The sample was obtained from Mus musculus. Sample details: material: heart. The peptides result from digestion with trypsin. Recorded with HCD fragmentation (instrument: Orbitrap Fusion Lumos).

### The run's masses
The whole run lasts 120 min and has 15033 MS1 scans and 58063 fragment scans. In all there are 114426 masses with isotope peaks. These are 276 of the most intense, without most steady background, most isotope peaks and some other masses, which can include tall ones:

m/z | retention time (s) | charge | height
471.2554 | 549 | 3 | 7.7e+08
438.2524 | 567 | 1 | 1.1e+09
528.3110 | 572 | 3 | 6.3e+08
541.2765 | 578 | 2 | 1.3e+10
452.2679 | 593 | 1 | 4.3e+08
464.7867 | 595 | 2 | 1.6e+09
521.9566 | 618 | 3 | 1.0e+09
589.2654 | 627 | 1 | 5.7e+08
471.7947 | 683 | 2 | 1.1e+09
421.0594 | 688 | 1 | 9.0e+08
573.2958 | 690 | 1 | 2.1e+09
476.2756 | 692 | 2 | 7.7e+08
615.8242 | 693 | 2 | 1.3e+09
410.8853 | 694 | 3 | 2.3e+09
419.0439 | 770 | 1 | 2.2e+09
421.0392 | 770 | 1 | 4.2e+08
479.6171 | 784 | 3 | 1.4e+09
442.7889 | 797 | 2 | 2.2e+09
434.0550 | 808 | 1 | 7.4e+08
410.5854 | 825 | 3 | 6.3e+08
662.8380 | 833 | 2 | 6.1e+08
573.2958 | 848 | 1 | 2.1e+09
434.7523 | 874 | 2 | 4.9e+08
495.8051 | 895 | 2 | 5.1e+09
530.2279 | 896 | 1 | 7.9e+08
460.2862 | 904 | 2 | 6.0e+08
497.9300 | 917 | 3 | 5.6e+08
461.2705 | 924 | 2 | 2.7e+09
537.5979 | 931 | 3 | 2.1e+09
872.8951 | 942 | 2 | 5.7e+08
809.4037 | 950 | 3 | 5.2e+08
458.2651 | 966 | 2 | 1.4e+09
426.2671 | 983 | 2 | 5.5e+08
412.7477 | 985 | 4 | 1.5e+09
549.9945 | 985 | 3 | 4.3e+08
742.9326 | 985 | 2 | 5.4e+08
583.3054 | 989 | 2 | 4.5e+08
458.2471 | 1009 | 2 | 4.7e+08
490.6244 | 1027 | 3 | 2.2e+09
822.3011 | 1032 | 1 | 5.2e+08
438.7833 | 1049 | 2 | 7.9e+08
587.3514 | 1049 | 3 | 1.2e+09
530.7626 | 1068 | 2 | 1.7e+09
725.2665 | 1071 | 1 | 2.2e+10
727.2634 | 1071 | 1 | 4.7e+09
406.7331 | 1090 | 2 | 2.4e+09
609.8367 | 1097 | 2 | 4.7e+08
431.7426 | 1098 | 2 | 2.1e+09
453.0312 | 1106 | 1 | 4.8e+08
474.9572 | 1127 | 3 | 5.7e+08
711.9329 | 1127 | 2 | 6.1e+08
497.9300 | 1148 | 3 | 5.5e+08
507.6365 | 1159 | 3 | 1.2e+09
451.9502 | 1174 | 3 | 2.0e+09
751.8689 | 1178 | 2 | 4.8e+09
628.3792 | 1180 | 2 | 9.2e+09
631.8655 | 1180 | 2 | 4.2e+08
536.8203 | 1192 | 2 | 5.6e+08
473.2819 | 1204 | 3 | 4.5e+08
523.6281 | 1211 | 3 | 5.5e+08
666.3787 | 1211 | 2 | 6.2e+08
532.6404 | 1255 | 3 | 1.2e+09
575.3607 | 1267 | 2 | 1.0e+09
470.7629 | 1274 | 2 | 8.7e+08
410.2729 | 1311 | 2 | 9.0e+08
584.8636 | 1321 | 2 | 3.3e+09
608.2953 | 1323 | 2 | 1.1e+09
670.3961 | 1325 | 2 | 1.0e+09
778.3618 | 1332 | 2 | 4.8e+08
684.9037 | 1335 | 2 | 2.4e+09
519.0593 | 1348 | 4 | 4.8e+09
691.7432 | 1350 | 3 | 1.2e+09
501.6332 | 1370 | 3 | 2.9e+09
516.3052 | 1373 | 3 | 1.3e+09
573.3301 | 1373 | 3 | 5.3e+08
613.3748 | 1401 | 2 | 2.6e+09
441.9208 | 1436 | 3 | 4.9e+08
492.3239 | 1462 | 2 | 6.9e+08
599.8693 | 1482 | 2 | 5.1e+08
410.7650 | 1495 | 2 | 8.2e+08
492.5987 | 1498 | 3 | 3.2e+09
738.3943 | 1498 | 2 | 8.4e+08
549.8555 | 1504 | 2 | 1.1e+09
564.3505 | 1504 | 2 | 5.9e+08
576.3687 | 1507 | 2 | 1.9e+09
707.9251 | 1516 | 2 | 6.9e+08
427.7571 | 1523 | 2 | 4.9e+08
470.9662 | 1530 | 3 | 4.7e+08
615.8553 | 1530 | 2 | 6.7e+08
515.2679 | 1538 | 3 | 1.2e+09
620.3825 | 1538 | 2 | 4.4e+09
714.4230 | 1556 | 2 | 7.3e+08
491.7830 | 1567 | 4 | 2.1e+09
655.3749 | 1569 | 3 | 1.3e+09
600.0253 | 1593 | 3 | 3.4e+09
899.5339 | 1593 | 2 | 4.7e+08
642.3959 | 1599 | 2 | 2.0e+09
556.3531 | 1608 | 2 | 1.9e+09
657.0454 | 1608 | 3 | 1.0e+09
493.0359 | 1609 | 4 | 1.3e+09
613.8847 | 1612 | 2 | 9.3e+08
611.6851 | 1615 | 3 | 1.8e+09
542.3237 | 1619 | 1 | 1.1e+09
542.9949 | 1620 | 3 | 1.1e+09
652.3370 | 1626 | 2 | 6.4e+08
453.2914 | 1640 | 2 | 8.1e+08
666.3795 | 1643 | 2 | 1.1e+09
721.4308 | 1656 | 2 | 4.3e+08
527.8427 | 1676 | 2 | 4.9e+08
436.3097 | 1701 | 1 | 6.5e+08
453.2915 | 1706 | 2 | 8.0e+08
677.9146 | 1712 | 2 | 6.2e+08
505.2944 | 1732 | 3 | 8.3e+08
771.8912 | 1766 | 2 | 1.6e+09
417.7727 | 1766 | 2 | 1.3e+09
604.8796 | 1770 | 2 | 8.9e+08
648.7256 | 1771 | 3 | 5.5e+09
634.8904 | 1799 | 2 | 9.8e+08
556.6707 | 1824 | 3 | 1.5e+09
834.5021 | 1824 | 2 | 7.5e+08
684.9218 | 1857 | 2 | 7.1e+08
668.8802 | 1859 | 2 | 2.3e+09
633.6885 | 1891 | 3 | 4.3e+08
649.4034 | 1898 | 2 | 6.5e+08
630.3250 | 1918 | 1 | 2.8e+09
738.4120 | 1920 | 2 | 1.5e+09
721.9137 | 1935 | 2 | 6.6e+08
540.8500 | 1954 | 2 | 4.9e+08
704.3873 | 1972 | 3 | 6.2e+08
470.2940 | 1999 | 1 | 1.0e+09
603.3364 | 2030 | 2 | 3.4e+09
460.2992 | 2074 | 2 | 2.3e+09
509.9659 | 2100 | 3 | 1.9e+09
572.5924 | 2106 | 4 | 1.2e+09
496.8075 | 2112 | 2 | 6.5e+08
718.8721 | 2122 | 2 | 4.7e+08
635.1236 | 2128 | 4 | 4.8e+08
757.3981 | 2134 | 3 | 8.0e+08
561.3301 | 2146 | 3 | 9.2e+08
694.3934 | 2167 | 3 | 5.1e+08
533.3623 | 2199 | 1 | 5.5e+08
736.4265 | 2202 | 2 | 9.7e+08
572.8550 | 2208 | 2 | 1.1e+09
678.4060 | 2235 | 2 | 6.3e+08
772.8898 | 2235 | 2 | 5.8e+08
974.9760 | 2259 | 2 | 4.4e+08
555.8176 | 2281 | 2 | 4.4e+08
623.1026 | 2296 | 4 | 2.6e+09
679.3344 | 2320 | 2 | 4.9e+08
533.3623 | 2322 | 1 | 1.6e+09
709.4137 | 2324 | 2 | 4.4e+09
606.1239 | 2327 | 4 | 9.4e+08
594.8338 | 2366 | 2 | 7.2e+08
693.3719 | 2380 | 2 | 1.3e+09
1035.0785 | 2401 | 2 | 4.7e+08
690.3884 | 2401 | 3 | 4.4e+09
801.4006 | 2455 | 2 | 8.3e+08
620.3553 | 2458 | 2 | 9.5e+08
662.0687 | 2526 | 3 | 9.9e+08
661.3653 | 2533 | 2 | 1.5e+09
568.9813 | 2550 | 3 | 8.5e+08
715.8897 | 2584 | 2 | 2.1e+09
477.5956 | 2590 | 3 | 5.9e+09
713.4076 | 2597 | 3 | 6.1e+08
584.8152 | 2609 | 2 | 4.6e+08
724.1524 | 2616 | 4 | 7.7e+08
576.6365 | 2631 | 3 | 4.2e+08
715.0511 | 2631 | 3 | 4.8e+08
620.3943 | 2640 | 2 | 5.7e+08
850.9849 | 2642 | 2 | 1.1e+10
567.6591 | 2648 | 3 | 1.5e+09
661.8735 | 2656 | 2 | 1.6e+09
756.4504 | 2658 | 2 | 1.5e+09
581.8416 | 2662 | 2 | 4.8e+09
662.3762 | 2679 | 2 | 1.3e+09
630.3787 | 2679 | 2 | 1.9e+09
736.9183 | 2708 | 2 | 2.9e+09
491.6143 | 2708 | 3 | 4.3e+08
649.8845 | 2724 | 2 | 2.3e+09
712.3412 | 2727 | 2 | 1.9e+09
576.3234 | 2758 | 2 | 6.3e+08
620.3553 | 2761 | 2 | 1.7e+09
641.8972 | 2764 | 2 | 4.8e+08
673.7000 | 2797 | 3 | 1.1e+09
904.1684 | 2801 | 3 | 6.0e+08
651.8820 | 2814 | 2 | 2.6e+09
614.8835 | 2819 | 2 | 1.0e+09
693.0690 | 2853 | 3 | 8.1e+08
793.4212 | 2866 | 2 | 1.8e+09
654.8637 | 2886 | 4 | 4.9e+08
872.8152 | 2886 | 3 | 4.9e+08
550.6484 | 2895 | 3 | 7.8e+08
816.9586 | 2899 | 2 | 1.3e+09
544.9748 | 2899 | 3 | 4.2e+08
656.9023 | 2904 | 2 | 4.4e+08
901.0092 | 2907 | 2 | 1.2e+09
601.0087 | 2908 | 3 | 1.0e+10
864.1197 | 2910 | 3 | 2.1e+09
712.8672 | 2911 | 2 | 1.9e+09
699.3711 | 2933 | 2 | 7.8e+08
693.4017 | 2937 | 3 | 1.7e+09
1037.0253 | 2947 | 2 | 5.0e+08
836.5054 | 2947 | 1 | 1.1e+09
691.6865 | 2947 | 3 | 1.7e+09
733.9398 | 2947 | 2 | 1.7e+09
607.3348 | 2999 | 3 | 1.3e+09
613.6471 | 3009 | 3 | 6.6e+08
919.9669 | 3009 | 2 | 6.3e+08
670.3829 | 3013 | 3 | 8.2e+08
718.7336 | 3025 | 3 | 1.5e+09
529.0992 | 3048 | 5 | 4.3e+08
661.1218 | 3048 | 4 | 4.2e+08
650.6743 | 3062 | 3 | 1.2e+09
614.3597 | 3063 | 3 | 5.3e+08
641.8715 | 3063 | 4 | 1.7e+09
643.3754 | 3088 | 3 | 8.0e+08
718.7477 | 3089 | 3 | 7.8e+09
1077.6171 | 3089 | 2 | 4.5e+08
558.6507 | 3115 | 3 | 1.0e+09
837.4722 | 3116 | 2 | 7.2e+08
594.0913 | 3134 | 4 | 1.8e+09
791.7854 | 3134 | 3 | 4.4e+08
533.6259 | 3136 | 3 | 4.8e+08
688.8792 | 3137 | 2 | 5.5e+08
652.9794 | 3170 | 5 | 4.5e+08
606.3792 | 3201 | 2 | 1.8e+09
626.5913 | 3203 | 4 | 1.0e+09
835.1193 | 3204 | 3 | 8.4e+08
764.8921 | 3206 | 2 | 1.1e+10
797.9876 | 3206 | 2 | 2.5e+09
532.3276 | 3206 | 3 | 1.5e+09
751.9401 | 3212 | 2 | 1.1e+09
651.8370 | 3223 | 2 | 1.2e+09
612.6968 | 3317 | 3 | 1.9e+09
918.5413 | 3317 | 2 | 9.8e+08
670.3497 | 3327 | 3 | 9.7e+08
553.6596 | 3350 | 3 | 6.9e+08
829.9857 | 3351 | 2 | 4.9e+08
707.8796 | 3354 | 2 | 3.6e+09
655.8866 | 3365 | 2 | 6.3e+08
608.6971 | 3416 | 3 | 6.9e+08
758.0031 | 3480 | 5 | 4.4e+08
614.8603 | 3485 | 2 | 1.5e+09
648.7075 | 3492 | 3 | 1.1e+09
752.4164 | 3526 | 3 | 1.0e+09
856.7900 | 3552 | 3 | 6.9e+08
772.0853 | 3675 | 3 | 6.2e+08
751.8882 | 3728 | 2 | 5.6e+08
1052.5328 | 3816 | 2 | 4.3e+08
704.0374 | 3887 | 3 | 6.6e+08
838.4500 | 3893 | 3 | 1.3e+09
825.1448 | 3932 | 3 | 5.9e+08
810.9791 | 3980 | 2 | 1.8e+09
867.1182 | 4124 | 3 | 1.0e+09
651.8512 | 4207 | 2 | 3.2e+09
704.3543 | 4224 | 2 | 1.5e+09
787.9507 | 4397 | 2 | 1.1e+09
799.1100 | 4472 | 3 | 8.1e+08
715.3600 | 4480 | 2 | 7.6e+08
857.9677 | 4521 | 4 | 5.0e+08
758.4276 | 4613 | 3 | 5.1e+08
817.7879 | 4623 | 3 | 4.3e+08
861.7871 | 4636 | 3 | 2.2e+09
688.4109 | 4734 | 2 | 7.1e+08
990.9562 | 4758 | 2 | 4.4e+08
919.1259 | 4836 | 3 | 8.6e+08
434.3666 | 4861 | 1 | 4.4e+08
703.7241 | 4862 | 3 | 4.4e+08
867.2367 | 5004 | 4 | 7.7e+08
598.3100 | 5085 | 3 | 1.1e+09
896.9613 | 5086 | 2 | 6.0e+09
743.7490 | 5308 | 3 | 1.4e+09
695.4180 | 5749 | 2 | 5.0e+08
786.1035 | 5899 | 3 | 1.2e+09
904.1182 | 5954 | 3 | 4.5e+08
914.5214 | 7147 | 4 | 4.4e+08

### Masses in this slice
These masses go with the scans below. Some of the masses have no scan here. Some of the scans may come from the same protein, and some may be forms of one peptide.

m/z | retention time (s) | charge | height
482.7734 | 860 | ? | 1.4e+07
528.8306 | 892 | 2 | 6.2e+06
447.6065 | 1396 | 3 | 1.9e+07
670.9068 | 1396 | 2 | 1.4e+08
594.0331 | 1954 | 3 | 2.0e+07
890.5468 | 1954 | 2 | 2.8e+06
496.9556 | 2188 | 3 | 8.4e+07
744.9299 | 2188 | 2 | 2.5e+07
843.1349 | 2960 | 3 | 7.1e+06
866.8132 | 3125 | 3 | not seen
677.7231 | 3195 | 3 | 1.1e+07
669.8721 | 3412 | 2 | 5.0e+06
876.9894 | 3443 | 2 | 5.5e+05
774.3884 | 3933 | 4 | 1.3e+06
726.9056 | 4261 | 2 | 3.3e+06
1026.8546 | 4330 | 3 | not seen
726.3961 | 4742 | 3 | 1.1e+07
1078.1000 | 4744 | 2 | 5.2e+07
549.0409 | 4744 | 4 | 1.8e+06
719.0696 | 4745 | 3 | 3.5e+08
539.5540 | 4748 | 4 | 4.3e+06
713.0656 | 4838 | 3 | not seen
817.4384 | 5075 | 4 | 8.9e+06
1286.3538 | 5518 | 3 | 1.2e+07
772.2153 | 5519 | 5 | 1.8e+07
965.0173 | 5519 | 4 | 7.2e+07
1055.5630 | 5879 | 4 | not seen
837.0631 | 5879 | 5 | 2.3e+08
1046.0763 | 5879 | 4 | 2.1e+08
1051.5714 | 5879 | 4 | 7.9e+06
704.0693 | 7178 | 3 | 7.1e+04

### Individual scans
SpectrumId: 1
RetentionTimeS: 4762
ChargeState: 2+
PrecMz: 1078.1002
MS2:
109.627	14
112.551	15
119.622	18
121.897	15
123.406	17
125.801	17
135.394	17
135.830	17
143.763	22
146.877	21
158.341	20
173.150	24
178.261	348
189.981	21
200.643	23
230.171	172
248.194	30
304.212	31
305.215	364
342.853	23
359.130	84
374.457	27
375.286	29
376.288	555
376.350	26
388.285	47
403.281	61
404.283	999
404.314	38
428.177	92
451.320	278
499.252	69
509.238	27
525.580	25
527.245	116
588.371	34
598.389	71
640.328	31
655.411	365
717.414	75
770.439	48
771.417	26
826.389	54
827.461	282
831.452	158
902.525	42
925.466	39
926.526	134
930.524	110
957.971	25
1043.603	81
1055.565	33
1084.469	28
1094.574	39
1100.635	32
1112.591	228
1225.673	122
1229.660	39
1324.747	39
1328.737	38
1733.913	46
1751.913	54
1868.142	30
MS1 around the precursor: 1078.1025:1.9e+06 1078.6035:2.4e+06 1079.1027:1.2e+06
Peaks accounted for:
305.215: intact tag
376.288: a1
404.283: b1
428.177: int. PSEN
451.320: y1
527.245: int. PSENV
588.371: b3
598.389: y2
640.328: int. PSENVL
655.411: y3
717.414: b4
770.439: y4
827.461: y5
831.452: b5
902.525: a6
926.526: y6
930.524: b6
1043.603: b7
1055.565: y7
1094.574: y8-H2O
1100.635: b8
1112.591: y8
1225.673: y9
1229.660: b9
1324.747: y10
1328.737: b10
1733.913: y14-H2O
1751.913: y14
Peptide call: [TMTpro]-VPSENVLGEVGDGFK[TMTpro]
Match probability: 99%
From: Very long-chain specific acyl-CoA dehydrogenase, mitochondrial (Acadvl, P50544)

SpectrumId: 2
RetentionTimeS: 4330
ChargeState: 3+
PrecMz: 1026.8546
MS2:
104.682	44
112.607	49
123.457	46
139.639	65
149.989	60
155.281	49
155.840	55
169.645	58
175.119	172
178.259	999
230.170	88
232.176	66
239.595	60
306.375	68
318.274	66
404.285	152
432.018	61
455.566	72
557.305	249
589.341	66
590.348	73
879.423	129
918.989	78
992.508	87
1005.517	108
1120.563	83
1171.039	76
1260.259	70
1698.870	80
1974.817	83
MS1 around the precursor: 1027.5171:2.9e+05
Peaks accounted for:
175.119: y1
404.285: b1
557.305: y5
590.348: b3
879.423: b5
992.508: b6
1005.517: p-CH4SO+++
1120.563: b7
1698.870: y13
Peptide call: [TMTpro]-VADEC[Carbamidomethyl]IQIM[Oxidation]GGMGFMK[TMTpro]EPGVER
Match probability: 70%
Alternatives: [TMTpro]-VADEC[Carbamidomethyl]IQIMGGM[Oxidation]GFMK[TMTpro]EPGVER (confidence 10%); [TMTpro]-VADEC[Carbamidomethyl]IQIMGGMGFM[Oxidation]K[TMTpro]EPGVER (confidence 10%)
From: Very long-chain specific acyl-CoA dehydrogenase, mitochondrial (Acadvl, P50544)

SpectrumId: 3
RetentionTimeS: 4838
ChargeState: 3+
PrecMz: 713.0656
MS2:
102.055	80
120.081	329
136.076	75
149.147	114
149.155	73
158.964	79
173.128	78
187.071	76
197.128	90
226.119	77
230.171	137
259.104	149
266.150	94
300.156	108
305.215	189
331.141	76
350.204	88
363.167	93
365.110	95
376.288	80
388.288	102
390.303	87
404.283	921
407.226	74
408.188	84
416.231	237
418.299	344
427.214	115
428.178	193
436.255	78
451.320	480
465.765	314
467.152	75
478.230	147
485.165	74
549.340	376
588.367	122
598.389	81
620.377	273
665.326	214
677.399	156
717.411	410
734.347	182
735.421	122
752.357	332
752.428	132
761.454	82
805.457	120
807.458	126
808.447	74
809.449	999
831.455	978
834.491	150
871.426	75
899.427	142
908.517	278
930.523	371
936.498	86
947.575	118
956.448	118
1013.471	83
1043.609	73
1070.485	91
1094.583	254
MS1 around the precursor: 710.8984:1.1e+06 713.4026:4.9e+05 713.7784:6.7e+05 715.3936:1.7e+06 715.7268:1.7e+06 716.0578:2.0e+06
Against scan 1, the neutral mass is about 18.01 Da lighter. Recurring here: that scan's b1, b3, b4, b5, b6, b7, y1 and y2. Moved by the same mass: that scan's y4 to 752.428, y5 to 809.449, y6 to 908.517, y8 to 1094.583.
Peaks accounted for:
102.055: Imm-E
120.081: Imm-F
187.071: int. GE
300.156: int. LGE
305.215: intact tag
376.288: a1
404.283: b1
428.178: int. PSEN
451.320: y1
588.367: b3
598.389: y2
717.411: b4
752.428: y4
809.449: y5
831.455: b5
908.517: y6
930.523: b6
1043.609: b7
1094.583: y8
Peptide call: [TMTpro]-VPSENVLGEVGD[Dehydrated]GFK[TMTpro]
Match probability: 85%
Alternatives: other (confidence 15%)
From: Very long-chain specific acyl-CoA dehydrogenase, mitochondrial (Acadvl, P50544)

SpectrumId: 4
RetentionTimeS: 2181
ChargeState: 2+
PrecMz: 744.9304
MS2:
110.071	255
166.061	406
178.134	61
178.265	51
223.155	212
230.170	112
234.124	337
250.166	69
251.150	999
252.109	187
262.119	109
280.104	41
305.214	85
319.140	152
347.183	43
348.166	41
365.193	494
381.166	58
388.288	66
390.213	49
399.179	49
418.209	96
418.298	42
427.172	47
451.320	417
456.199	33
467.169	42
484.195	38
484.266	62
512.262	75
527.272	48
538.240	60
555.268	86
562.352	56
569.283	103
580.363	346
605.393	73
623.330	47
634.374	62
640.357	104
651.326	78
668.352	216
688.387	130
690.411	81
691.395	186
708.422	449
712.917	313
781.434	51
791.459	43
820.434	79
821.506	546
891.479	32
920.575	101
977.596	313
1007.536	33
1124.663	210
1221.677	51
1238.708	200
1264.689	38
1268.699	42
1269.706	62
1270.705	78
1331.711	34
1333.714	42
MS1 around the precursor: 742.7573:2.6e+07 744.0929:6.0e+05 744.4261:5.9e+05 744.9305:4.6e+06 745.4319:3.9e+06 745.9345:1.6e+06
Peaks accounted for:
110.071: Imm-H
223.155: a2
234.124: int. NF-CO
251.150: b2
252.109: int. HN
262.119: int. NF
305.214: intact tag
319.140: int. NFG
347.183: b3-H2O
348.166: b3-NH3
365.193: b3
399.179: int. HNF
418.209: int. NFGV
451.320: y1
456.199: int. HNFG
484.266: a4
512.262: b4
562.352: y2-H2O
569.283: b5
580.363: y2
640.357: a6
651.326: b6-NH3
668.352: b6
688.387: y9++
690.411: y3-H2O
691.395: y3-NH3
708.422: y3
781.434: b7
821.506: y4
891.479: b8-H2O
920.575: y5
977.596: y6
1124.663: y7
1221.677: y8-NH3
1238.708: y8
Peptide call: IHNFGVIQEK[TMTpro]
Match probability: 99%
From: Very long-chain specific acyl-CoA dehydrogenase, mitochondrial (Acadvl, P50544)

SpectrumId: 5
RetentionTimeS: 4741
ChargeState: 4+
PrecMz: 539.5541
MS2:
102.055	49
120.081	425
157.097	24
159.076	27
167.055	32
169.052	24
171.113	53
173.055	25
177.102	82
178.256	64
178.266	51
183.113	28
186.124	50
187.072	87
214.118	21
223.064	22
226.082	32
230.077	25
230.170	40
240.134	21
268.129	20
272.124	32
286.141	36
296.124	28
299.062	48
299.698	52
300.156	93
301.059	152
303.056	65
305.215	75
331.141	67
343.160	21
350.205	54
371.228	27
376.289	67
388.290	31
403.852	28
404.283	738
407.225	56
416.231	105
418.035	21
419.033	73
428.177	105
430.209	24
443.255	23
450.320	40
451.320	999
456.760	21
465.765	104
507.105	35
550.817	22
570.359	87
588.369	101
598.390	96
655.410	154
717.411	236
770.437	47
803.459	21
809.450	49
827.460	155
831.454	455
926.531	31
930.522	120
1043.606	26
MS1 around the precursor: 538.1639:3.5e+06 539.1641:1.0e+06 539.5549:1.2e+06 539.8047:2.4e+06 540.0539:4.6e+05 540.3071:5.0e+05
The same neutral mass as scan 1, in a different charge state and at about the same time. Recurring here: scan 1's b6, b7, y1, y2, y3, y4, y5 and y6.
Peaks accounted for:
102.055: Imm-E
120.081: Imm-F
157.097: int. VG
159.076: int. GE-CO
171.113: int. LG
173.055: int. GD
186.124: int. NV-CO
187.072: int. GE
214.118: int. NV
230.077: int. GDG
268.129: int. GEV-H2O
272.124: int. VGD
286.141: int. GEV
299.698: y2++
300.156: int. LGE
305.215: intact tag
343.160: int. ENV
376.289: a1
404.283: b1
428.177: int. PSEN
451.320: y1
570.359: b3-H2O
588.369: b3
598.390: y2
655.410: y3
717.411: b4
770.437: y4
803.459: a5
809.450: y5-H2O
827.460: y5
831.454: b5
926.531: y6
930.522: b6
1043.606: b7
Peptide call: [TMTpro]-VPSENVLGEVGDGFK[TMTpro]
Match probability: 99%
From: Very long-chain specific acyl-CoA dehydrogenase, mitochondrial (Acadvl, P50544)

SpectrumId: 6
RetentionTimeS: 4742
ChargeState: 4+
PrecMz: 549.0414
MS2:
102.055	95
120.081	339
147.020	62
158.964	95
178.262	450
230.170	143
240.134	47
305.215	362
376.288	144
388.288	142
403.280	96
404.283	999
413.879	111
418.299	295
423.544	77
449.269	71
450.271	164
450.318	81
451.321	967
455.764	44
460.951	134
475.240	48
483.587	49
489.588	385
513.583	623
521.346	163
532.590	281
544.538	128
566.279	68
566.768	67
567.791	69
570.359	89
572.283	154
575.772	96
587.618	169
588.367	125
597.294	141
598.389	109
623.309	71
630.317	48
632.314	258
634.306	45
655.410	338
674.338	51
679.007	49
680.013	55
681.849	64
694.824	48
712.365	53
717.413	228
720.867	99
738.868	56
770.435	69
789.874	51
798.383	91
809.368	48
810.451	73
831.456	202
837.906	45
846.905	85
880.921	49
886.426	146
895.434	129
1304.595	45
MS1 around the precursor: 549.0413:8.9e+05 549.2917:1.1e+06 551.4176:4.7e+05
Relative to scan 5, this peptide measures about 37.95 Da heavier. Recurring here: scan 5's b1, b3, b4, b5, y1, y2, y3 and y4.
Peaks accounted for:
102.055: Imm-E
120.081: Imm-F
305.215: intact tag
376.288: a1
404.283: b1
451.321: y1
544.538: p-H2O++++
566.768: y8-H2O++
570.359: b3-H2O
575.772: y8++
588.367: b3
598.389: y2
623.309: y9-H2O++
632.314: y9++
655.410: y3
681.849: y10++
717.413: b4
738.868: y11++
770.435: y4
831.456: b5
837.906: y13-H2O++
846.905: y13++
886.426: y14-H2O++
895.434: y14++
Peptide call: [TMTpro]-VPSENVLGEVGDGFK[TMTpro] + a calcium ion in place of two protons (+37.947 Da) (site open)
Match probability: 90%
From: Very long-chain specific acyl-CoA dehydrogenase, mitochondrial (Acadvl, P50544)

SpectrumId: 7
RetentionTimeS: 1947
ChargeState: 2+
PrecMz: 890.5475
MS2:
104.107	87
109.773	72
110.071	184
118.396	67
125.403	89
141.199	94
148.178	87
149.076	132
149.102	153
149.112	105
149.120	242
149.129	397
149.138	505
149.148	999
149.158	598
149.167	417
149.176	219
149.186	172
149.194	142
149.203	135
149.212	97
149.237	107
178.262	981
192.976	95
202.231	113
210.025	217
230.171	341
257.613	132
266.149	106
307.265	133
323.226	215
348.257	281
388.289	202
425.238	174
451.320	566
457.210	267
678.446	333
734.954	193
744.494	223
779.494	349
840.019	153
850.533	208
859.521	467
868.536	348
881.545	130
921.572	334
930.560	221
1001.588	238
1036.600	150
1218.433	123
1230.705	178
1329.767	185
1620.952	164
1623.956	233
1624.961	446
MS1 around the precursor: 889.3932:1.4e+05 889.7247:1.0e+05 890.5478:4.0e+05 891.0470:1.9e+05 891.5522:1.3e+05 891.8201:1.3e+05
Peaks accounted for:
451.320: y1
678.446: y4
734.954: y9++
744.494: b4
779.494: y5
840.019: y11++
850.533: y6
859.521: b5
881.545: p-H2O++
921.572: y7
930.560: b6
1001.588: b7
1036.600: y8
1230.705: b10
1329.767: b11
Peptide call: TPIK[TMTpro]DAATGAVK[TMTpro]
Match probability: 99%
From: Very long-chain specific acyl-CoA dehydrogenase, mitochondrial (Acadvl, P50544)

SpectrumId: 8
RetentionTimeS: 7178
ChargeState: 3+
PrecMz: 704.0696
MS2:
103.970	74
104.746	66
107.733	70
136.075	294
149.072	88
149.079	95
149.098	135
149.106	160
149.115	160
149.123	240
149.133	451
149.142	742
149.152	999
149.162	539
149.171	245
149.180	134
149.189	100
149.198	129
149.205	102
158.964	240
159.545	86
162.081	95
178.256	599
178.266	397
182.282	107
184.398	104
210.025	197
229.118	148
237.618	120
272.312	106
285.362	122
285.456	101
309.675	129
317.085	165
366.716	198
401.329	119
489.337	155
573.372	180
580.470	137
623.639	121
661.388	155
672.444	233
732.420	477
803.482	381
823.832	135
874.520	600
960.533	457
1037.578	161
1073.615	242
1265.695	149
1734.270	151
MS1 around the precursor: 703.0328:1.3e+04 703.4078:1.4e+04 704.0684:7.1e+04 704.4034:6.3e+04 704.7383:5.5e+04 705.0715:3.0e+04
Peaks accounted for:
136.075: Imm-Y
489.337: b2
573.372: y5
661.388: b4
672.444: y6
732.420: b5
803.482: y7
874.520: y8
960.533: b7
1037.578: y9
1073.615: b8
1265.695: y11
Peptide call: [TMTpro]-LADGAIDLYAMVVVLSR
Match probability: 99%
From: Very long-chain specific acyl-CoA dehydrogenase, mitochondrial (Acadvl, P50544)

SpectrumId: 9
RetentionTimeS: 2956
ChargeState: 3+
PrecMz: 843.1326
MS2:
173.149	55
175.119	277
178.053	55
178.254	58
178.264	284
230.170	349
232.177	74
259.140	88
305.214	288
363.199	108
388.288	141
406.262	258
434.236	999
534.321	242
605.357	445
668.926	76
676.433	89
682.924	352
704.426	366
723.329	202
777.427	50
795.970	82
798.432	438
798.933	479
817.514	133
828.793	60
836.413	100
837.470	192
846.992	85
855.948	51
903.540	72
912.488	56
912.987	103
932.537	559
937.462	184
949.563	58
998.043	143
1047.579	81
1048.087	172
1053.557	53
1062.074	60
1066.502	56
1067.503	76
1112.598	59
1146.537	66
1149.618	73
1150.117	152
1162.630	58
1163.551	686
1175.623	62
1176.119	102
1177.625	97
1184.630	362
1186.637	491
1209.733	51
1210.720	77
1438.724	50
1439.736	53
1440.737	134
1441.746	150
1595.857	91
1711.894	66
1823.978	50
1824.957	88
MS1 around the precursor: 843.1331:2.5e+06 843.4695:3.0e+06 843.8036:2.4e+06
Peaks accounted for:
175.119: y1
259.140: y2-NH3
305.214: intact tag
363.199: y3
406.262: b1
434.236: y4
534.321: b2
605.357: b3
676.433: a4
682.924: b7++
704.426: b4
723.329: y7
795.970: b9++
798.432: y12++
798.933: y12++ M+1
817.514: b5
836.413: y8
855.948: y13++
912.488: y14++
912.987: y14++ M+1
932.537: b6
937.462: y9
1047.579: b14++
1048.087: b14++ M+1
1066.502: y10
1146.537: y11-NH3
1163.551: y11
1595.857: y12
1823.978: y14
Peptide call: [TMTpro]-TQAVLDK[TMTpro]PETLSSDASTR
Match probability: 99%
From: Very long-chain specific acyl-CoA dehydrogenase, mitochondrial (Acadvl, P50544)

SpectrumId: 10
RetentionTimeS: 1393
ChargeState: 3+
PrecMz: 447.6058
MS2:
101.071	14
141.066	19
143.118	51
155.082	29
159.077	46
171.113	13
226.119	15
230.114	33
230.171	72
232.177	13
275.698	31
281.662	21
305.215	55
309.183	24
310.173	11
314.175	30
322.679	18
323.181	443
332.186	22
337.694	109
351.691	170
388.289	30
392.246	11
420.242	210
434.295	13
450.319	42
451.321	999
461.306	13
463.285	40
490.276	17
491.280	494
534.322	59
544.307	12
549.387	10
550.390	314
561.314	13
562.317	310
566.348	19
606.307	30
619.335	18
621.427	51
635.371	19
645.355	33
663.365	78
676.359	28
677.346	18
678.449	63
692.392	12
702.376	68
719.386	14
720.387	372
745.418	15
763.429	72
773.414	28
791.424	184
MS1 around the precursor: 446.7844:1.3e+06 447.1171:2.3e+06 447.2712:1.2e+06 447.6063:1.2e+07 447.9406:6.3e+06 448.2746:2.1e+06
Against scan 7, the neutral mass is about 439.28 Da lighter. Shared peaks include that scan's y1 and y4. Moved by the same mass: scan 7's b5 to 420.242 (b1 here), b6 to 491.280 (b2 here), b7 to 562.317 (b3 here), b10 to 791.424 (b6 here).
Peaks accounted for:
141.066: int. TG-H2O
143.118: int. AV-CO
159.077: int. TG
171.113: int. AV
230.114: int. ATG
275.698: y2++
305.215: intact tag
392.246: a1
420.242: b1
434.295: y1-NH3
451.321: y1
463.285: a2
491.280: b2
534.322: a3
544.307: b3-H2O
550.390: y2
562.317: b3
621.427: y3
635.371: a4
645.355: b4-H2O
663.365: b4
678.449: y4
692.392: a5
702.376: b5-H2O
720.387: b5
763.429: a6
773.414: b6-H2O
791.424: b6
Peptide call: [TMTpro]-DAATGAVK[TMTpro]
Match probability: 99%
From: Very long-chain specific acyl-CoA dehydrogenase, mitochondrial (Acadvl, P50544)

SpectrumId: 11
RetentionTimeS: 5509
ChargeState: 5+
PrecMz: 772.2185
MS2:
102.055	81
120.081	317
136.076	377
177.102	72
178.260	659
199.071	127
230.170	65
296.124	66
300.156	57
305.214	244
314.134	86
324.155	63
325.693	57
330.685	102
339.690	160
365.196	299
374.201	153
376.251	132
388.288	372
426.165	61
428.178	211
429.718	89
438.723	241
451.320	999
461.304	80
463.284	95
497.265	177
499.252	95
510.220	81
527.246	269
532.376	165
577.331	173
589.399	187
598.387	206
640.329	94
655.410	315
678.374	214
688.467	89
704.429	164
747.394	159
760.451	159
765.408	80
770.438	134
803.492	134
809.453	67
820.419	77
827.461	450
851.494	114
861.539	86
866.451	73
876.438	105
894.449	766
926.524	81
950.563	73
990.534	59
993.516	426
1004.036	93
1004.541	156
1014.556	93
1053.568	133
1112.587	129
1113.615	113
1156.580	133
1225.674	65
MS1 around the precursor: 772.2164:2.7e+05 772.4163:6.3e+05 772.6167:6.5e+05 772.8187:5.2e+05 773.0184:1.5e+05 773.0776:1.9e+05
Against scan 5, the neutral mass is about 1701.87 Da heavier. The peaks in common include that scan's y1, y2, y3, y4, y5 and y6.
Peaks accounted for:
102.055: Imm-E
120.081: Imm-F
136.076: Imm-Y
296.124: int. PSE-H2O
300.156: int. LGE
305.214: intact tag
314.134: int. PSE
376.251: b1
426.165: int. YFD
428.178: int. PSEN
451.320: y1
463.284: b2
527.246: int. PSENV
532.376: int. VK[TMTpro]
577.331: b3
589.399: int. GVK[TMTpro]
598.387: y2
640.329: int. PSENVL
655.410: y3
678.374: b4
688.467: int. GVK[TMTpro]V
704.429: int. DGVK[TMTpro]
747.394: b5-H2O
765.408: b5
770.438: y4
809.453: y5-H2O
827.461: y5
866.451: a6
876.438: b6-H2O
894.449: b6
926.524: y6
993.516: b7
1004.036: b13++
1004.541: b13++ M+1
1053.568: b14++
1112.587: y8
1156.580: b8
1225.674: y9
Peptide call: [TMTpro]-ASNTSEVYFDGVK[TMTpro]VPSENVLGEVGDGFK[TMTpro]
Match probability: 99%
From: Very long-chain specific acyl-CoA dehydrogenase, mitochondrial (Acadvl, P50544)

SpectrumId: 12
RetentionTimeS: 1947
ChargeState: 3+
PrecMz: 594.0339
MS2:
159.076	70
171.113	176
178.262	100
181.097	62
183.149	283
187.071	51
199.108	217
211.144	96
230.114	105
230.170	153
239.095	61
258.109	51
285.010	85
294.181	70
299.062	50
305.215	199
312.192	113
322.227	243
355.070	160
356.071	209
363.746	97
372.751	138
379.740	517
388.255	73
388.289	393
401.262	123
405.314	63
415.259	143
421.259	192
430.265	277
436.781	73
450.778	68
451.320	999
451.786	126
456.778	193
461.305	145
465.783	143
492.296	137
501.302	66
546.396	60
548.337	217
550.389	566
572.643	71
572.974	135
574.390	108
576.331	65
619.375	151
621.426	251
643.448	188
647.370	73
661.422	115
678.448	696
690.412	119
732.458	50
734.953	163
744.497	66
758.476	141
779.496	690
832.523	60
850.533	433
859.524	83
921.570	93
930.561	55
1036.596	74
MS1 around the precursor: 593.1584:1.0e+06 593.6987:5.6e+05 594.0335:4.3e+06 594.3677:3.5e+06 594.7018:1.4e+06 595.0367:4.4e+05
Same neutral mass as scan 7, at another charge and at about the same time. Recurring here: that scan's b6, y1, y4, y5, y6, y7, y8 and y9++.
Peaks accounted for:
159.076: int. TG
171.113: a2
181.097: b2-H2O
183.149: int. PI-CO
187.071: int. DA
199.108: b2
211.144: int. PI
230.114: int. ATG
258.109: int. DAA
294.181: b3-H2O
305.215: intact tag
312.192: b3
363.746: b4-H2O++
372.751: b4++
421.259: b5-H2O++
430.265: b5++
451.320: y1
456.778: b6-H2O++
465.783: b6++
492.296: b7-H2O++
501.302: b7++
546.396: int. IK[TMTpro]
548.337: int. K[TMTpro]D
550.389: y2
619.375: int. K[TMTpro]DA
621.426: y3
643.448: int. PIK[TMTpro]
661.422: y4-NH3
678.448: y4
690.412: int. K[TMTpro]DAA
732.458: int. IK[TMTpro]DA
734.953: y9++
744.497: b4
758.476: int. PIK[TMTpro]D
779.496: y5
832.523: y6-H2O
850.533: y6
859.524: b5
921.570: y7
930.561: b6
1036.596: y8
Peptide call: TPIK[TMTpro]DAATGAVK[TMTpro]
Match probability: 99%
From: Very long-chain specific acyl-CoA dehydrogenase, mitochondrial (Acadvl, P50544)

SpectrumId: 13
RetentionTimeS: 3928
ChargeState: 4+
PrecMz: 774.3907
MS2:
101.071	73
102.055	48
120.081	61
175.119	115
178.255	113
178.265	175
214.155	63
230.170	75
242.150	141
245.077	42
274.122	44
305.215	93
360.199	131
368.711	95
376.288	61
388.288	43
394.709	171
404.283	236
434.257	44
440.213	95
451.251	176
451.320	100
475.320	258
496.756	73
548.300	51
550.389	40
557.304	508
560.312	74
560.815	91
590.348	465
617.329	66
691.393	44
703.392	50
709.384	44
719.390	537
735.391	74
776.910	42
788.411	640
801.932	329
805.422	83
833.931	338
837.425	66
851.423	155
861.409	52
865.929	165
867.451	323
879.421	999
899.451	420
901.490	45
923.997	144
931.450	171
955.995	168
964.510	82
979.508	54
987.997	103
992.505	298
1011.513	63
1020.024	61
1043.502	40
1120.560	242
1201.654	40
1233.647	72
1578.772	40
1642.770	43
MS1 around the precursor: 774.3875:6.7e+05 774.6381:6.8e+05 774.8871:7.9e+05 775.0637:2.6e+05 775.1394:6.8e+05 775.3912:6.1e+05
Peaks accounted for:
101.071: Imm-Q
102.055: Imm-E
120.081: Imm-F
175.119: y1
214.155: int. IQ-CO
242.150: int. IQ
245.077: int. DE
274.122: int. C[Carbamidomethyl]I
305.215: intact tag
376.288: a1
404.283: b1
475.320: b2
557.304: y5
590.348: b3
691.393: a4
703.392: y10-CH4SO++
709.384: int. M[Oxidation]K[TMTpro]E
719.390: b4
735.391: y10++
805.422: y12-CH4SO++
833.931: y13-CH4SO++
837.425: y12++
851.423: a5
861.409: b5-H2O
865.929: y13++
879.421: b5
899.451: y14-CH4SO++
931.450: y14++
955.995: y15-CH4SO++
964.510: a6
987.997: y15++
992.505: b6
1043.502: y16-NH3++
1120.560: b7
1233.647: b8
Peptide call: [TMTpro]-VADEC[Carbamidomethyl]IQIMGGM[Oxidation]GFM[Oxidation]K[TMTpro]EPGVER
Match probability: 98%
From: Very long-chain specific acyl-CoA dehydrogenase, mitochondrial (Acadvl, P50544)

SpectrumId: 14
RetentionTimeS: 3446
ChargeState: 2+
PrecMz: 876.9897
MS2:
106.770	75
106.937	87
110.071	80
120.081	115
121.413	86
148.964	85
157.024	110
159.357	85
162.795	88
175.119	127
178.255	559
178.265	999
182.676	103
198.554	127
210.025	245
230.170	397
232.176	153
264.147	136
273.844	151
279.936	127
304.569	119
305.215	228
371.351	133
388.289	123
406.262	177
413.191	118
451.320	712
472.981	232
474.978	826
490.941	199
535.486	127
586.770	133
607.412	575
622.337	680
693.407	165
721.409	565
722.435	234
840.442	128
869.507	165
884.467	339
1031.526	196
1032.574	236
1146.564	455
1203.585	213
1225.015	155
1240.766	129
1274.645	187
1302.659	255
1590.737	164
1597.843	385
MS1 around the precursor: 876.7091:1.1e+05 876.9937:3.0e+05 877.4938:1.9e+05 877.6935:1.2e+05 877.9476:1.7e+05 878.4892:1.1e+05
Peaks accounted for:
120.081: Imm-F
305.215: intact tag
406.262: b1
451.320: y1
607.412: y3
622.337: b3
693.407: a4
721.409: b4
722.435: y4
869.507: y5
884.467: b5
1031.526: b6
1032.574: y6
1146.564: b7
1203.585: b8
1302.659: b9
Peptide call: [TMTpro]-TSEVYFDGVK[TMTpro]
Match probability: 99%
From: Very long-chain specific acyl-CoA dehydrogenase, mitochondrial (Acadvl, P50544)

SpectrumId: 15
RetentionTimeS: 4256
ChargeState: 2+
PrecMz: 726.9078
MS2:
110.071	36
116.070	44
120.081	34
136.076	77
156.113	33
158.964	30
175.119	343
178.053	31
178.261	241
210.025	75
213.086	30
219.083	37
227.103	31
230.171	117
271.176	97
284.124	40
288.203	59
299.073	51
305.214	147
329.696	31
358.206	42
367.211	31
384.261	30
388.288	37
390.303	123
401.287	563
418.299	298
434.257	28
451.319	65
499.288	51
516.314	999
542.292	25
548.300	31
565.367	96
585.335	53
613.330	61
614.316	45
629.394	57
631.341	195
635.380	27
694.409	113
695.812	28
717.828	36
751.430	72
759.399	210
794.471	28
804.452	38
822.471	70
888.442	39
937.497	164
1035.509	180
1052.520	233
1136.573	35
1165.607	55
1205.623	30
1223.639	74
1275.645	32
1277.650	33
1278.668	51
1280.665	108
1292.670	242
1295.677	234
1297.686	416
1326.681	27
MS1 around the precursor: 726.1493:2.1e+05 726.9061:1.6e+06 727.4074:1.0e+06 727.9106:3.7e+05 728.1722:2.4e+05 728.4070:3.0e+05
Peaks accounted for:
120.081: Imm-F
175.119: y1
271.176: y2-NH3
288.203: y2
305.214: intact tag
384.261: y3-NH3
390.303: a1
401.287: y3
418.299: b1
499.288: y4-NH3
516.314: y4
565.367: b2
613.330: y5-H2O
614.316: y5-NH3
631.341: y5
694.409: b3
751.430: b4
759.399: y7
794.471: a5
804.452: b5-H2O
822.471: b5
888.442: y8
937.497: b6
1035.509: y9
1052.520: b7
1165.607: b8
Peptide call: [TMTpro]-IFEGAN[Deamidated]DILR
Match probability: 99%
From: Very long-chain specific acyl-CoA dehydrogenase, mitochondrial (Acadvl, P50544)

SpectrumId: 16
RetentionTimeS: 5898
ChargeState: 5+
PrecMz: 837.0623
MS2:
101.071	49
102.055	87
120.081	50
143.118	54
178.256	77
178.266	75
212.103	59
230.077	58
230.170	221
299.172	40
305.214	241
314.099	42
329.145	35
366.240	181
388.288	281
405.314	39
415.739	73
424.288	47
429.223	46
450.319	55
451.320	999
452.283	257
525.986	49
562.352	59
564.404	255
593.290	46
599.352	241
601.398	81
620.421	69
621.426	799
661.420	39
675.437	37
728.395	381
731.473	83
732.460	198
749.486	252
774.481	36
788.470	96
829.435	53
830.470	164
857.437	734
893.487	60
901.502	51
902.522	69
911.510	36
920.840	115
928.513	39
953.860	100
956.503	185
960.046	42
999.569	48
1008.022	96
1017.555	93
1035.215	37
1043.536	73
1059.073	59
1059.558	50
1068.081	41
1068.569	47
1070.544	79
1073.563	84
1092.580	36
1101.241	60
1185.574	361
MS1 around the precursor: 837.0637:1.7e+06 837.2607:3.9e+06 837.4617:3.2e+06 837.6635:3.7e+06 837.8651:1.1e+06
Peaks accounted for:
101.071: Imm-Q
102.055: Imm-E
120.081: Imm-F
230.077: int. ND
299.172: int. LQG
305.214: intact tag
329.145: int. VND
424.288: a1
451.320: y1
452.283: b1
562.352: int. EK[TMTpro]
564.404: y2
599.352: b2
601.398: int. PAK[TMTpro]
621.426: y3
661.420: int. EK[TMTpro]V
675.437: int. LEK[TMTpro]
728.395: b3
731.473: y4-H2O
732.460: y4-NH3
749.486: y4
830.470: int. PAK[TMTpro]ND
857.437: b4
893.487: b10++
901.502: int. PAK[TMTpro]NDA
920.840: b16+++
928.513: a5
953.860: b17+++
956.503: b5
999.569: y19+++
1008.022: b12++
1035.215: b19+++
1043.536: b13++
1070.544: b6
1073.563: b20+++
1185.574: b7
Peptide call: [TMTpro]-FFEEVNDPAK[TMTpro]NDALEK[TMTpro]VEDDTLQGLK[TMTpro]
Match probability: 99%
From: Very long-chain specific acyl-CoA dehydrogenase, mitochondrial (Acadvl, P50544)

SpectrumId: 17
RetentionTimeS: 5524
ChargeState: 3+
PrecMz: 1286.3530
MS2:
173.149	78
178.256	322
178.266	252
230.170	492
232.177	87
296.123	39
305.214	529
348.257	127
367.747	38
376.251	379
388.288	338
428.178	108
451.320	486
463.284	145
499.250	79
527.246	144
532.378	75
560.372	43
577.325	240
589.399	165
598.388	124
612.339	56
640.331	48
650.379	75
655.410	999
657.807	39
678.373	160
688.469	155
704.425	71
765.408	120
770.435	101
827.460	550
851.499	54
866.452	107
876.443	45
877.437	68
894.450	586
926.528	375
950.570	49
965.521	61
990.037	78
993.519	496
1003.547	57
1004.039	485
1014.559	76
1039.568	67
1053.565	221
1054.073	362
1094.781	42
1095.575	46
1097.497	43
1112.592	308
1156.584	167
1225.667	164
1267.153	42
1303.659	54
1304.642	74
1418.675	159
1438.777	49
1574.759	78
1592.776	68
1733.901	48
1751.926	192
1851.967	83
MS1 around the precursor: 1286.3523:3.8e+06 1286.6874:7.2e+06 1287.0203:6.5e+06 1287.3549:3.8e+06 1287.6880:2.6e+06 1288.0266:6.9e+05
Same neutral mass as scan 11, in a different charge state and at about the same time. Shared peaks include that scan's y1, y2, y3, y4, y5, y6, y8 and y9.
Peaks accounted for:
305.214: intact tag
348.257: a1
376.251: b1
428.178: int. PSEN
451.320: y1
463.284: b2
527.246: int. PSENV
532.378: int. VK[TMTpro]
577.325: b3
589.399: int. GVK[TMTpro]
598.388: y2
640.331: int. PSENVL
650.379: a4
655.410: y3
678.373: b4
688.469: int. GVK[TMTpro]V
704.425: int. DGVK[TMTpro]
765.408: b5
770.435: y4
827.460: y5
866.452: a6
894.450: b6
926.528: y6
965.521: a7
993.519: b7
1004.039: b13++
1053.565: b14++
1054.073: b14++ M+1
1095.575: y8-NH3
1112.592: y8
1156.584: b8
1225.667: y9
1267.153: b18++
1303.659: b9
1418.675: b10
1438.777: y11
1574.759: b12
1733.901: y14-H2O
1751.926: y14
Peptide call: [TMTpro]-ASNTSEVYFDGVK[TMTpro]VPSENVLGEVGDGFK[TMTpro]
Match probability: 99%
From: Very long-chain specific acyl-CoA dehydrogenase, mitochondrial (Acadvl, P50544)

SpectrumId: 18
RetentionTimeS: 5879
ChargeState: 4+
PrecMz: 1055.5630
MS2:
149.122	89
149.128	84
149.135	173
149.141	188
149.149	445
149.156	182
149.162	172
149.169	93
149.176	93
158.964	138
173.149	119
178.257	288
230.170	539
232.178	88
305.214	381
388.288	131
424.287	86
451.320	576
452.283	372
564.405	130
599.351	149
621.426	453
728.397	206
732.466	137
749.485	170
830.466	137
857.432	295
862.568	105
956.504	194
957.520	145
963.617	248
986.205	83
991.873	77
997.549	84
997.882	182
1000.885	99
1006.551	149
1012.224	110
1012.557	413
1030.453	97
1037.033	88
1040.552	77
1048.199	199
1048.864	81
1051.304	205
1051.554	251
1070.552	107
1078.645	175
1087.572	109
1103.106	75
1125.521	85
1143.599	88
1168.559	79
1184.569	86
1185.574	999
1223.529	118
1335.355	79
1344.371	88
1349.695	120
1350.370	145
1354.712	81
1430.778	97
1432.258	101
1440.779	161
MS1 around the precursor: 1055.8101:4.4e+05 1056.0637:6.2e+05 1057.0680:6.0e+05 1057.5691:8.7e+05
Relative to scan 16, this peptide measures about 37.95 Da heavier. The peaks in common include that scan's b4, b5, b6, b7, y1, y2, y3 and y4. Shifted by that mass, divided by the ion's charge: scan 16's y19+++ to 1012.224.
Peaks accounted for:
305.214: intact tag
424.287: a1
451.320: y1
452.283: b1
564.405: y2
599.351: b2
621.426: y3
728.397: b3
749.485: y4
830.466: int. PAK[TMTpro]ND
857.432: b4
862.568: y5
956.504: b5
963.617: y6
1012.224: y19+++
1051.304: p-NH3++++
1051.554: p-NH3++++ M+1
1070.552: b6
1078.645: y7
1103.106: y14++
1168.559: b7-NH3
1185.574: b7
Peptide call: [TMTpro]-FFEEVNDPAK[TMTpro]NDALEK[TMTpro]VEDDTLQGLK[TMTpro] and a calcium ion in place of two protons (+37.947 Da), position not fixed by the fragments
Match probability: 90%
From: Very long-chain specific acyl-CoA dehydrogenase, mitochondrial (Acadvl, P50544)

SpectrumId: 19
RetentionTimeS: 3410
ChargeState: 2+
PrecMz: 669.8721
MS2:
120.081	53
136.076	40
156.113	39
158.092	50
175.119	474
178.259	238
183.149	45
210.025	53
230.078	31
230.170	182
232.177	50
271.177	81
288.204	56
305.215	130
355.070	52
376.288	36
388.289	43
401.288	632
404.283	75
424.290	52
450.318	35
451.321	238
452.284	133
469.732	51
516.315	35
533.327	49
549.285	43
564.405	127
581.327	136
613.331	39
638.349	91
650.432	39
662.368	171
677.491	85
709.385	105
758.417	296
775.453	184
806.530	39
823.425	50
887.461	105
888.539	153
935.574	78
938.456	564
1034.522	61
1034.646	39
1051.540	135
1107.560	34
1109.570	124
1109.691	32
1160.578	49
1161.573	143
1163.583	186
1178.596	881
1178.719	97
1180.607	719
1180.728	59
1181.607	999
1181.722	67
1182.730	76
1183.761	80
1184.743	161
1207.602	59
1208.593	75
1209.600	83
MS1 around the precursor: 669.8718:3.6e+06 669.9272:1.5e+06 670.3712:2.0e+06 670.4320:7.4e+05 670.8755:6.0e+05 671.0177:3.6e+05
Compared with scan 15, the neutral mass is about 114.07 Da lighter. Recurring here: that scan's y1, y2, y3 and y4. Shifted by that mass: that scan's b6 to 823.425 (b5 here), b7 to 938.456 (b6 here), b8 to 1051.540 (b7 here).
Peaks accounted for:
120.081: Imm-F
158.092: y1-NH3
175.119: y1
271.177: y2-NH3
288.204: y2
305.215: intact tag
401.288: y3
424.290: a1
452.284: b1
516.315: y4
581.327: b2
613.331: y5-NH3
638.349: b3
709.385: b4
758.417: y7
823.425: b5
887.461: y8
938.456: b6
1034.522: b7-NH3
1051.540: b7
Peptide call: [TMTpro]-FEGANDILR
Match probability: 99%
From: Very long-chain specific acyl-CoA dehydrogenase, mitochondrial (Acadvl, P50544)

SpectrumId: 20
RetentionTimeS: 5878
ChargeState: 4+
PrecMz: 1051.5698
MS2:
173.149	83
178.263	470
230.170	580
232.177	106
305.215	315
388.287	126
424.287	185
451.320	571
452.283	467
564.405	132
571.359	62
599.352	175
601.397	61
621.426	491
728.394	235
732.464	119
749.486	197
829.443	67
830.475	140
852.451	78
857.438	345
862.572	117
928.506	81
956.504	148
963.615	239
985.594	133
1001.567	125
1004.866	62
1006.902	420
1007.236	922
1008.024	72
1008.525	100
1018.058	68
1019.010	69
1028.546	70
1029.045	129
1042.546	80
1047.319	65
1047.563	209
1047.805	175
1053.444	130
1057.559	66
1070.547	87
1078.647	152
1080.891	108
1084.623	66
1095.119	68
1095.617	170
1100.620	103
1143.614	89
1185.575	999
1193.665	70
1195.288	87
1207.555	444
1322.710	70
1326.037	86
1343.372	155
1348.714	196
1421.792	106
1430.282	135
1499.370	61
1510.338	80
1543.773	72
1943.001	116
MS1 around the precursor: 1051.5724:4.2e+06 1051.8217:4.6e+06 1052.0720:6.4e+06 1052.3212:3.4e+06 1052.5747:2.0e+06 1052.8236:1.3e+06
Peaks accounted for: none made
Peptide call: unknown

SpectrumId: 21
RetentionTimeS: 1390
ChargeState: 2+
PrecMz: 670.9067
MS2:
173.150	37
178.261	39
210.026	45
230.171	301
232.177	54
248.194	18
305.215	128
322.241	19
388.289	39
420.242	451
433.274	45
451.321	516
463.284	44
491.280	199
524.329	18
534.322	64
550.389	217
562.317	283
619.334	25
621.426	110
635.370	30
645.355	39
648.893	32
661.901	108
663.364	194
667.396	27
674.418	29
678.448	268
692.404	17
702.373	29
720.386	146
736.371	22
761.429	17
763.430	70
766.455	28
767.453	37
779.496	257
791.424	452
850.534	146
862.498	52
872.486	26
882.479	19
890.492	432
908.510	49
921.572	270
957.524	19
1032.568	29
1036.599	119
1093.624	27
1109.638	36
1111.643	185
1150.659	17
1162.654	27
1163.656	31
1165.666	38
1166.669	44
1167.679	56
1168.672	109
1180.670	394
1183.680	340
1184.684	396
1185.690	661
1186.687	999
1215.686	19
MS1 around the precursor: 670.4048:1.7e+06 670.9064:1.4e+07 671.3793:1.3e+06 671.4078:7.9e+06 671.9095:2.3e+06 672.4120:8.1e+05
Same neutral mass as scan 10, at another charge and at about the same time. The peaks in common include scan 10's b3, b4, b5, b6, y1, y2, y3 and y4.
Peaks accounted for:
305.215: intact tag
420.242: b1
451.321: y1
463.284: a2
491.280: b2
534.322: a3
550.389: y2
562.317: b3
621.426: y3
635.370: a4
645.355: b4-H2O
661.901: p-H2O++
663.364: b4
678.448: y4
702.373: b5-H2O
720.386: b5
763.430: a6
779.496: y5
791.424: b6
850.534: y6
862.498: a7
872.486: b7-H2O
890.492: b7
921.572: y7
Peptide call: [TMTpro]-DAATGAVK[TMTpro]
Match probability: 99%
From: Very long-chain specific acyl-CoA dehydrogenase, mitochondrial (Acadvl, P50544)

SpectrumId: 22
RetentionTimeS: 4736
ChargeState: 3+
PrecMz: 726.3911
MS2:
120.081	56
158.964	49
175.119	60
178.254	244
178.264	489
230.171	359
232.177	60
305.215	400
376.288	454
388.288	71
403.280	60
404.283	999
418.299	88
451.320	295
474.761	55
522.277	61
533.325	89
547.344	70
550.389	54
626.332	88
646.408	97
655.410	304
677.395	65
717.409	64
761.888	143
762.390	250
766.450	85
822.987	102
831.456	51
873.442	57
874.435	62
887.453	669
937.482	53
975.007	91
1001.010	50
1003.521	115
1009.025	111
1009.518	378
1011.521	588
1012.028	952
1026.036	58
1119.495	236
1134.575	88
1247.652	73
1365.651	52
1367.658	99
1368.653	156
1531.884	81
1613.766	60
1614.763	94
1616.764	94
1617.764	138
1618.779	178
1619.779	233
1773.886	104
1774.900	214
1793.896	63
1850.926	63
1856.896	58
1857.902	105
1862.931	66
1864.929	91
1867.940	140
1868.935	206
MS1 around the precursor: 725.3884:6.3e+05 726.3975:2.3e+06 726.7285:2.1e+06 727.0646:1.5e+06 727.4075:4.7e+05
Relative to scan 5, the neutral mass is about 21.96 Da heavier. Shared peaks include scan 5's b1, b4, b5, y1 and y3.
Peaks accounted for:
120.081: Imm-F
305.215: intact tag
376.288: a1
404.283: b1
451.320: y1
474.761: y6++
655.410: y3
717.409: b4
831.456: b5
887.453: y14++
1134.575: y8
1247.652: y9
1773.886: y14
1774.900: y14 M+1
Peptide call: [TMTpro]-VPSENVLGEVGDGFK[TMTpro] with a sodium ion in place of a proton (+21.982 Da) (unlocalised)
Match probability: 90%
From: Very long-chain specific acyl-CoA dehydrogenase, mitochondrial (Acadvl, P50544)

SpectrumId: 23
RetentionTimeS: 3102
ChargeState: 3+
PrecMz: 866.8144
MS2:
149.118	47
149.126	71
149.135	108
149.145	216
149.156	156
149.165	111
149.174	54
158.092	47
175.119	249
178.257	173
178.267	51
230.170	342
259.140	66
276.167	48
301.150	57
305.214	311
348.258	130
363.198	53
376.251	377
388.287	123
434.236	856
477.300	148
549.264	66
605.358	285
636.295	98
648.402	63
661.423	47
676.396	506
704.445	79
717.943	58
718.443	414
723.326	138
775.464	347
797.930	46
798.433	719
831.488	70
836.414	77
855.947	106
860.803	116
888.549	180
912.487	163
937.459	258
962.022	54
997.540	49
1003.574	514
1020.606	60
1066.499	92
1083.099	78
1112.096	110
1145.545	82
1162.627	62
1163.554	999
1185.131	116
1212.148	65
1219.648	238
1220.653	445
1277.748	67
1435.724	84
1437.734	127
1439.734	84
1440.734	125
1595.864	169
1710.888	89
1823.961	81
Compared with scan 9, the neutral mass is about 71.05 Da heavier. Shared peaks include that scan's y9, y10, y11, y12, y12++, y13++, y14 and y14++. Moved by the same mass: that scan's b1 to 477.300 (b2 here), b2 to 605.358 (b3 here), b3 to 676.396 (b4 here), b4 to 775.464 (b5 here), b5 to 888.549 (b6 here).
Peaks accounted for:
158.092: y1-NH3
175.119: y1
259.140: y2-NH3
276.167: y2
301.150: int. TQA
305.214: intact tag
348.258: a1
363.198: y3
376.251: b1
434.236: y4
477.300: b2
549.264: y5
605.358: b3
636.295: y6
648.402: a4
661.423: int. LDK[TMTpro]
676.396: b4
718.443: b8++
723.326: y7
775.464: b5
798.433: y12++
831.488: b10++
836.414: y8
855.947: y13++
860.803: p-H2O+++
888.549: b6
912.487: y14++
937.459: y9
962.022: y15++
997.540: y16++
1003.574: b7
1066.499: y10
1083.099: b15++
1112.096: y18++
1145.545: y11-H2O
1163.554: y11
1595.864: y12
1710.888: y13
1823.961: y14
Peptide call: [TMTpro]-ATQAVLDK[TMTpro]PETLSSDASTR
Match probability: 99%
From: Very long-chain specific acyl-CoA dehydrogenase, mitochondrial (Acadvl, P50544)

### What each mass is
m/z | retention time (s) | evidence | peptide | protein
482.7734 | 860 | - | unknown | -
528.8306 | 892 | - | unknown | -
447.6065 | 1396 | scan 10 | [TMTpro]-DAATGAVK[TMTpro] | Acadvl
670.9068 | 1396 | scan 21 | [TMTpro]-DAATGAVK[TMTpro] | Acadvl
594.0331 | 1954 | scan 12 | TPIK[TMTpro]DAATGAVK[TMTpro] | Acadvl
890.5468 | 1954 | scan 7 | TPIK[TMTpro]DAATGAVK[TMTpro] | Acadvl
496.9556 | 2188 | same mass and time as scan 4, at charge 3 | IHNFGVIQEK[TMTpro] | Acadvl
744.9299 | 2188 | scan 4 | IHNFGVIQEK[TMTpro] | Acadvl
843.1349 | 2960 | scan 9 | [TMTpro]-TQAVLDK[TMTpro]PETLSSDASTR | Acadvl
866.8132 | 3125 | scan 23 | [TMTpro]-ATQAVLDK[TMTpro]PETLSSDASTR | Acadvl
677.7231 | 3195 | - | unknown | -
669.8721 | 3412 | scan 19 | [TMTpro]-FEGANDILR | Acadvl
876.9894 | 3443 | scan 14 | [TMTpro]-TSEVYFDGVK[TMTpro] | Acadvl
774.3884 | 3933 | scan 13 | [TMTpro]-VADEC[Carbamidomethyl]IQIMGGM[Oxidation]GFM[Oxidation]K[TMTpro]EPGVER | Acadvl
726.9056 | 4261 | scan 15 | [TMTpro]-IFEGAN[Deamidated]DILR | Acadvl
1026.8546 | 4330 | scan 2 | [TMTpro]-VADEC[Carbamidomethyl]IQIM[Oxidation]GGMGFMK[TMTpro]EPGVER (site uncertain) | Acadvl
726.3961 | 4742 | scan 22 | [TMTpro]-VPSENVLGEVGDGFK[TMTpro] and a sodium ion in place of a proton (+21.982 Da), position not fixed by the fragments | Acadvl
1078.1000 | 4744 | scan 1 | [TMTpro]-VPSENVLGEVGDGFK[TMTpro] | Acadvl
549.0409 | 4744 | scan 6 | [TMTpro]-VPSENVLGEVGDGFK[TMTpro] and a calcium ion in place of two protons (+37.947 Da), position not fixed by the fragments | Acadvl
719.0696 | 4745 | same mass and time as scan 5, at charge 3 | [TMTpro]-VPSENVLGEVGDGFK[TMTpro] | Acadvl
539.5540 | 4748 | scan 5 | [TMTpro]-VPSENVLGEVGDGFK[TMTpro] | Acadvl
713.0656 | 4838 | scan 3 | [TMTpro]-VPSENVLGEVGD[Dehydrated]GFK[TMTpro] | Acadvl
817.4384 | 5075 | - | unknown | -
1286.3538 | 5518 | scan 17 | [TMTpro]-ASNTSEVYFDGVK[TMTpro]VPSENVLGEVGDGFK[TMTpro] | Acadvl
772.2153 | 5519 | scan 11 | [TMTpro]-ASNTSEVYFDGVK[TMTpro]VPSENVLGEVGDGFK[TMTpro] | Acadvl
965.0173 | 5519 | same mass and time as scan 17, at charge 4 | [TMTpro]-ASNTSEVYFDGVK[TMTpro]VPSENVLGEVGDGFK[TMTpro] | Acadvl
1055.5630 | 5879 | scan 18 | [TMTpro]-FFEEVNDPAK[TMTpro]NDALEK[TMTpro]VEDDTLQGLK[TMTpro] with a calcium ion in place of two protons (+37.947 Da); the site is not settled | Acadvl
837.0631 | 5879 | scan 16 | [TMTpro]-FFEEVNDPAK[TMTpro]NDALEK[TMTpro]VEDDTLQGLK[TMTpro] | Acadvl
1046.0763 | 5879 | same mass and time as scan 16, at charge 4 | [TMTpro]-FFEEVNDPAK[TMTpro]NDALEK[TMTpro]VEDDTLQGLK[TMTpro] | Acadvl
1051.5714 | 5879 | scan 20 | unknown | -
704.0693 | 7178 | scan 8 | [TMTpro]-LADGAIDLYAMVVVLSR | Acadvl

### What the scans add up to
- Scans 1, 2, 3, 4, 5, 6, 7, 8, 9, 10, 11, 12, 13, 14, 15, 16, 17, 18, 19, 21, 22 and 23: 13 peptides of Very long-chain specific acyl-CoA dehydrogenase, mitochondrial (Acadvl, P50544). These scans cover residues 45-63, 113-138, 266-277, 305-332, 374-383, 430-451, 461-470 and 569-585 of its 656 residues.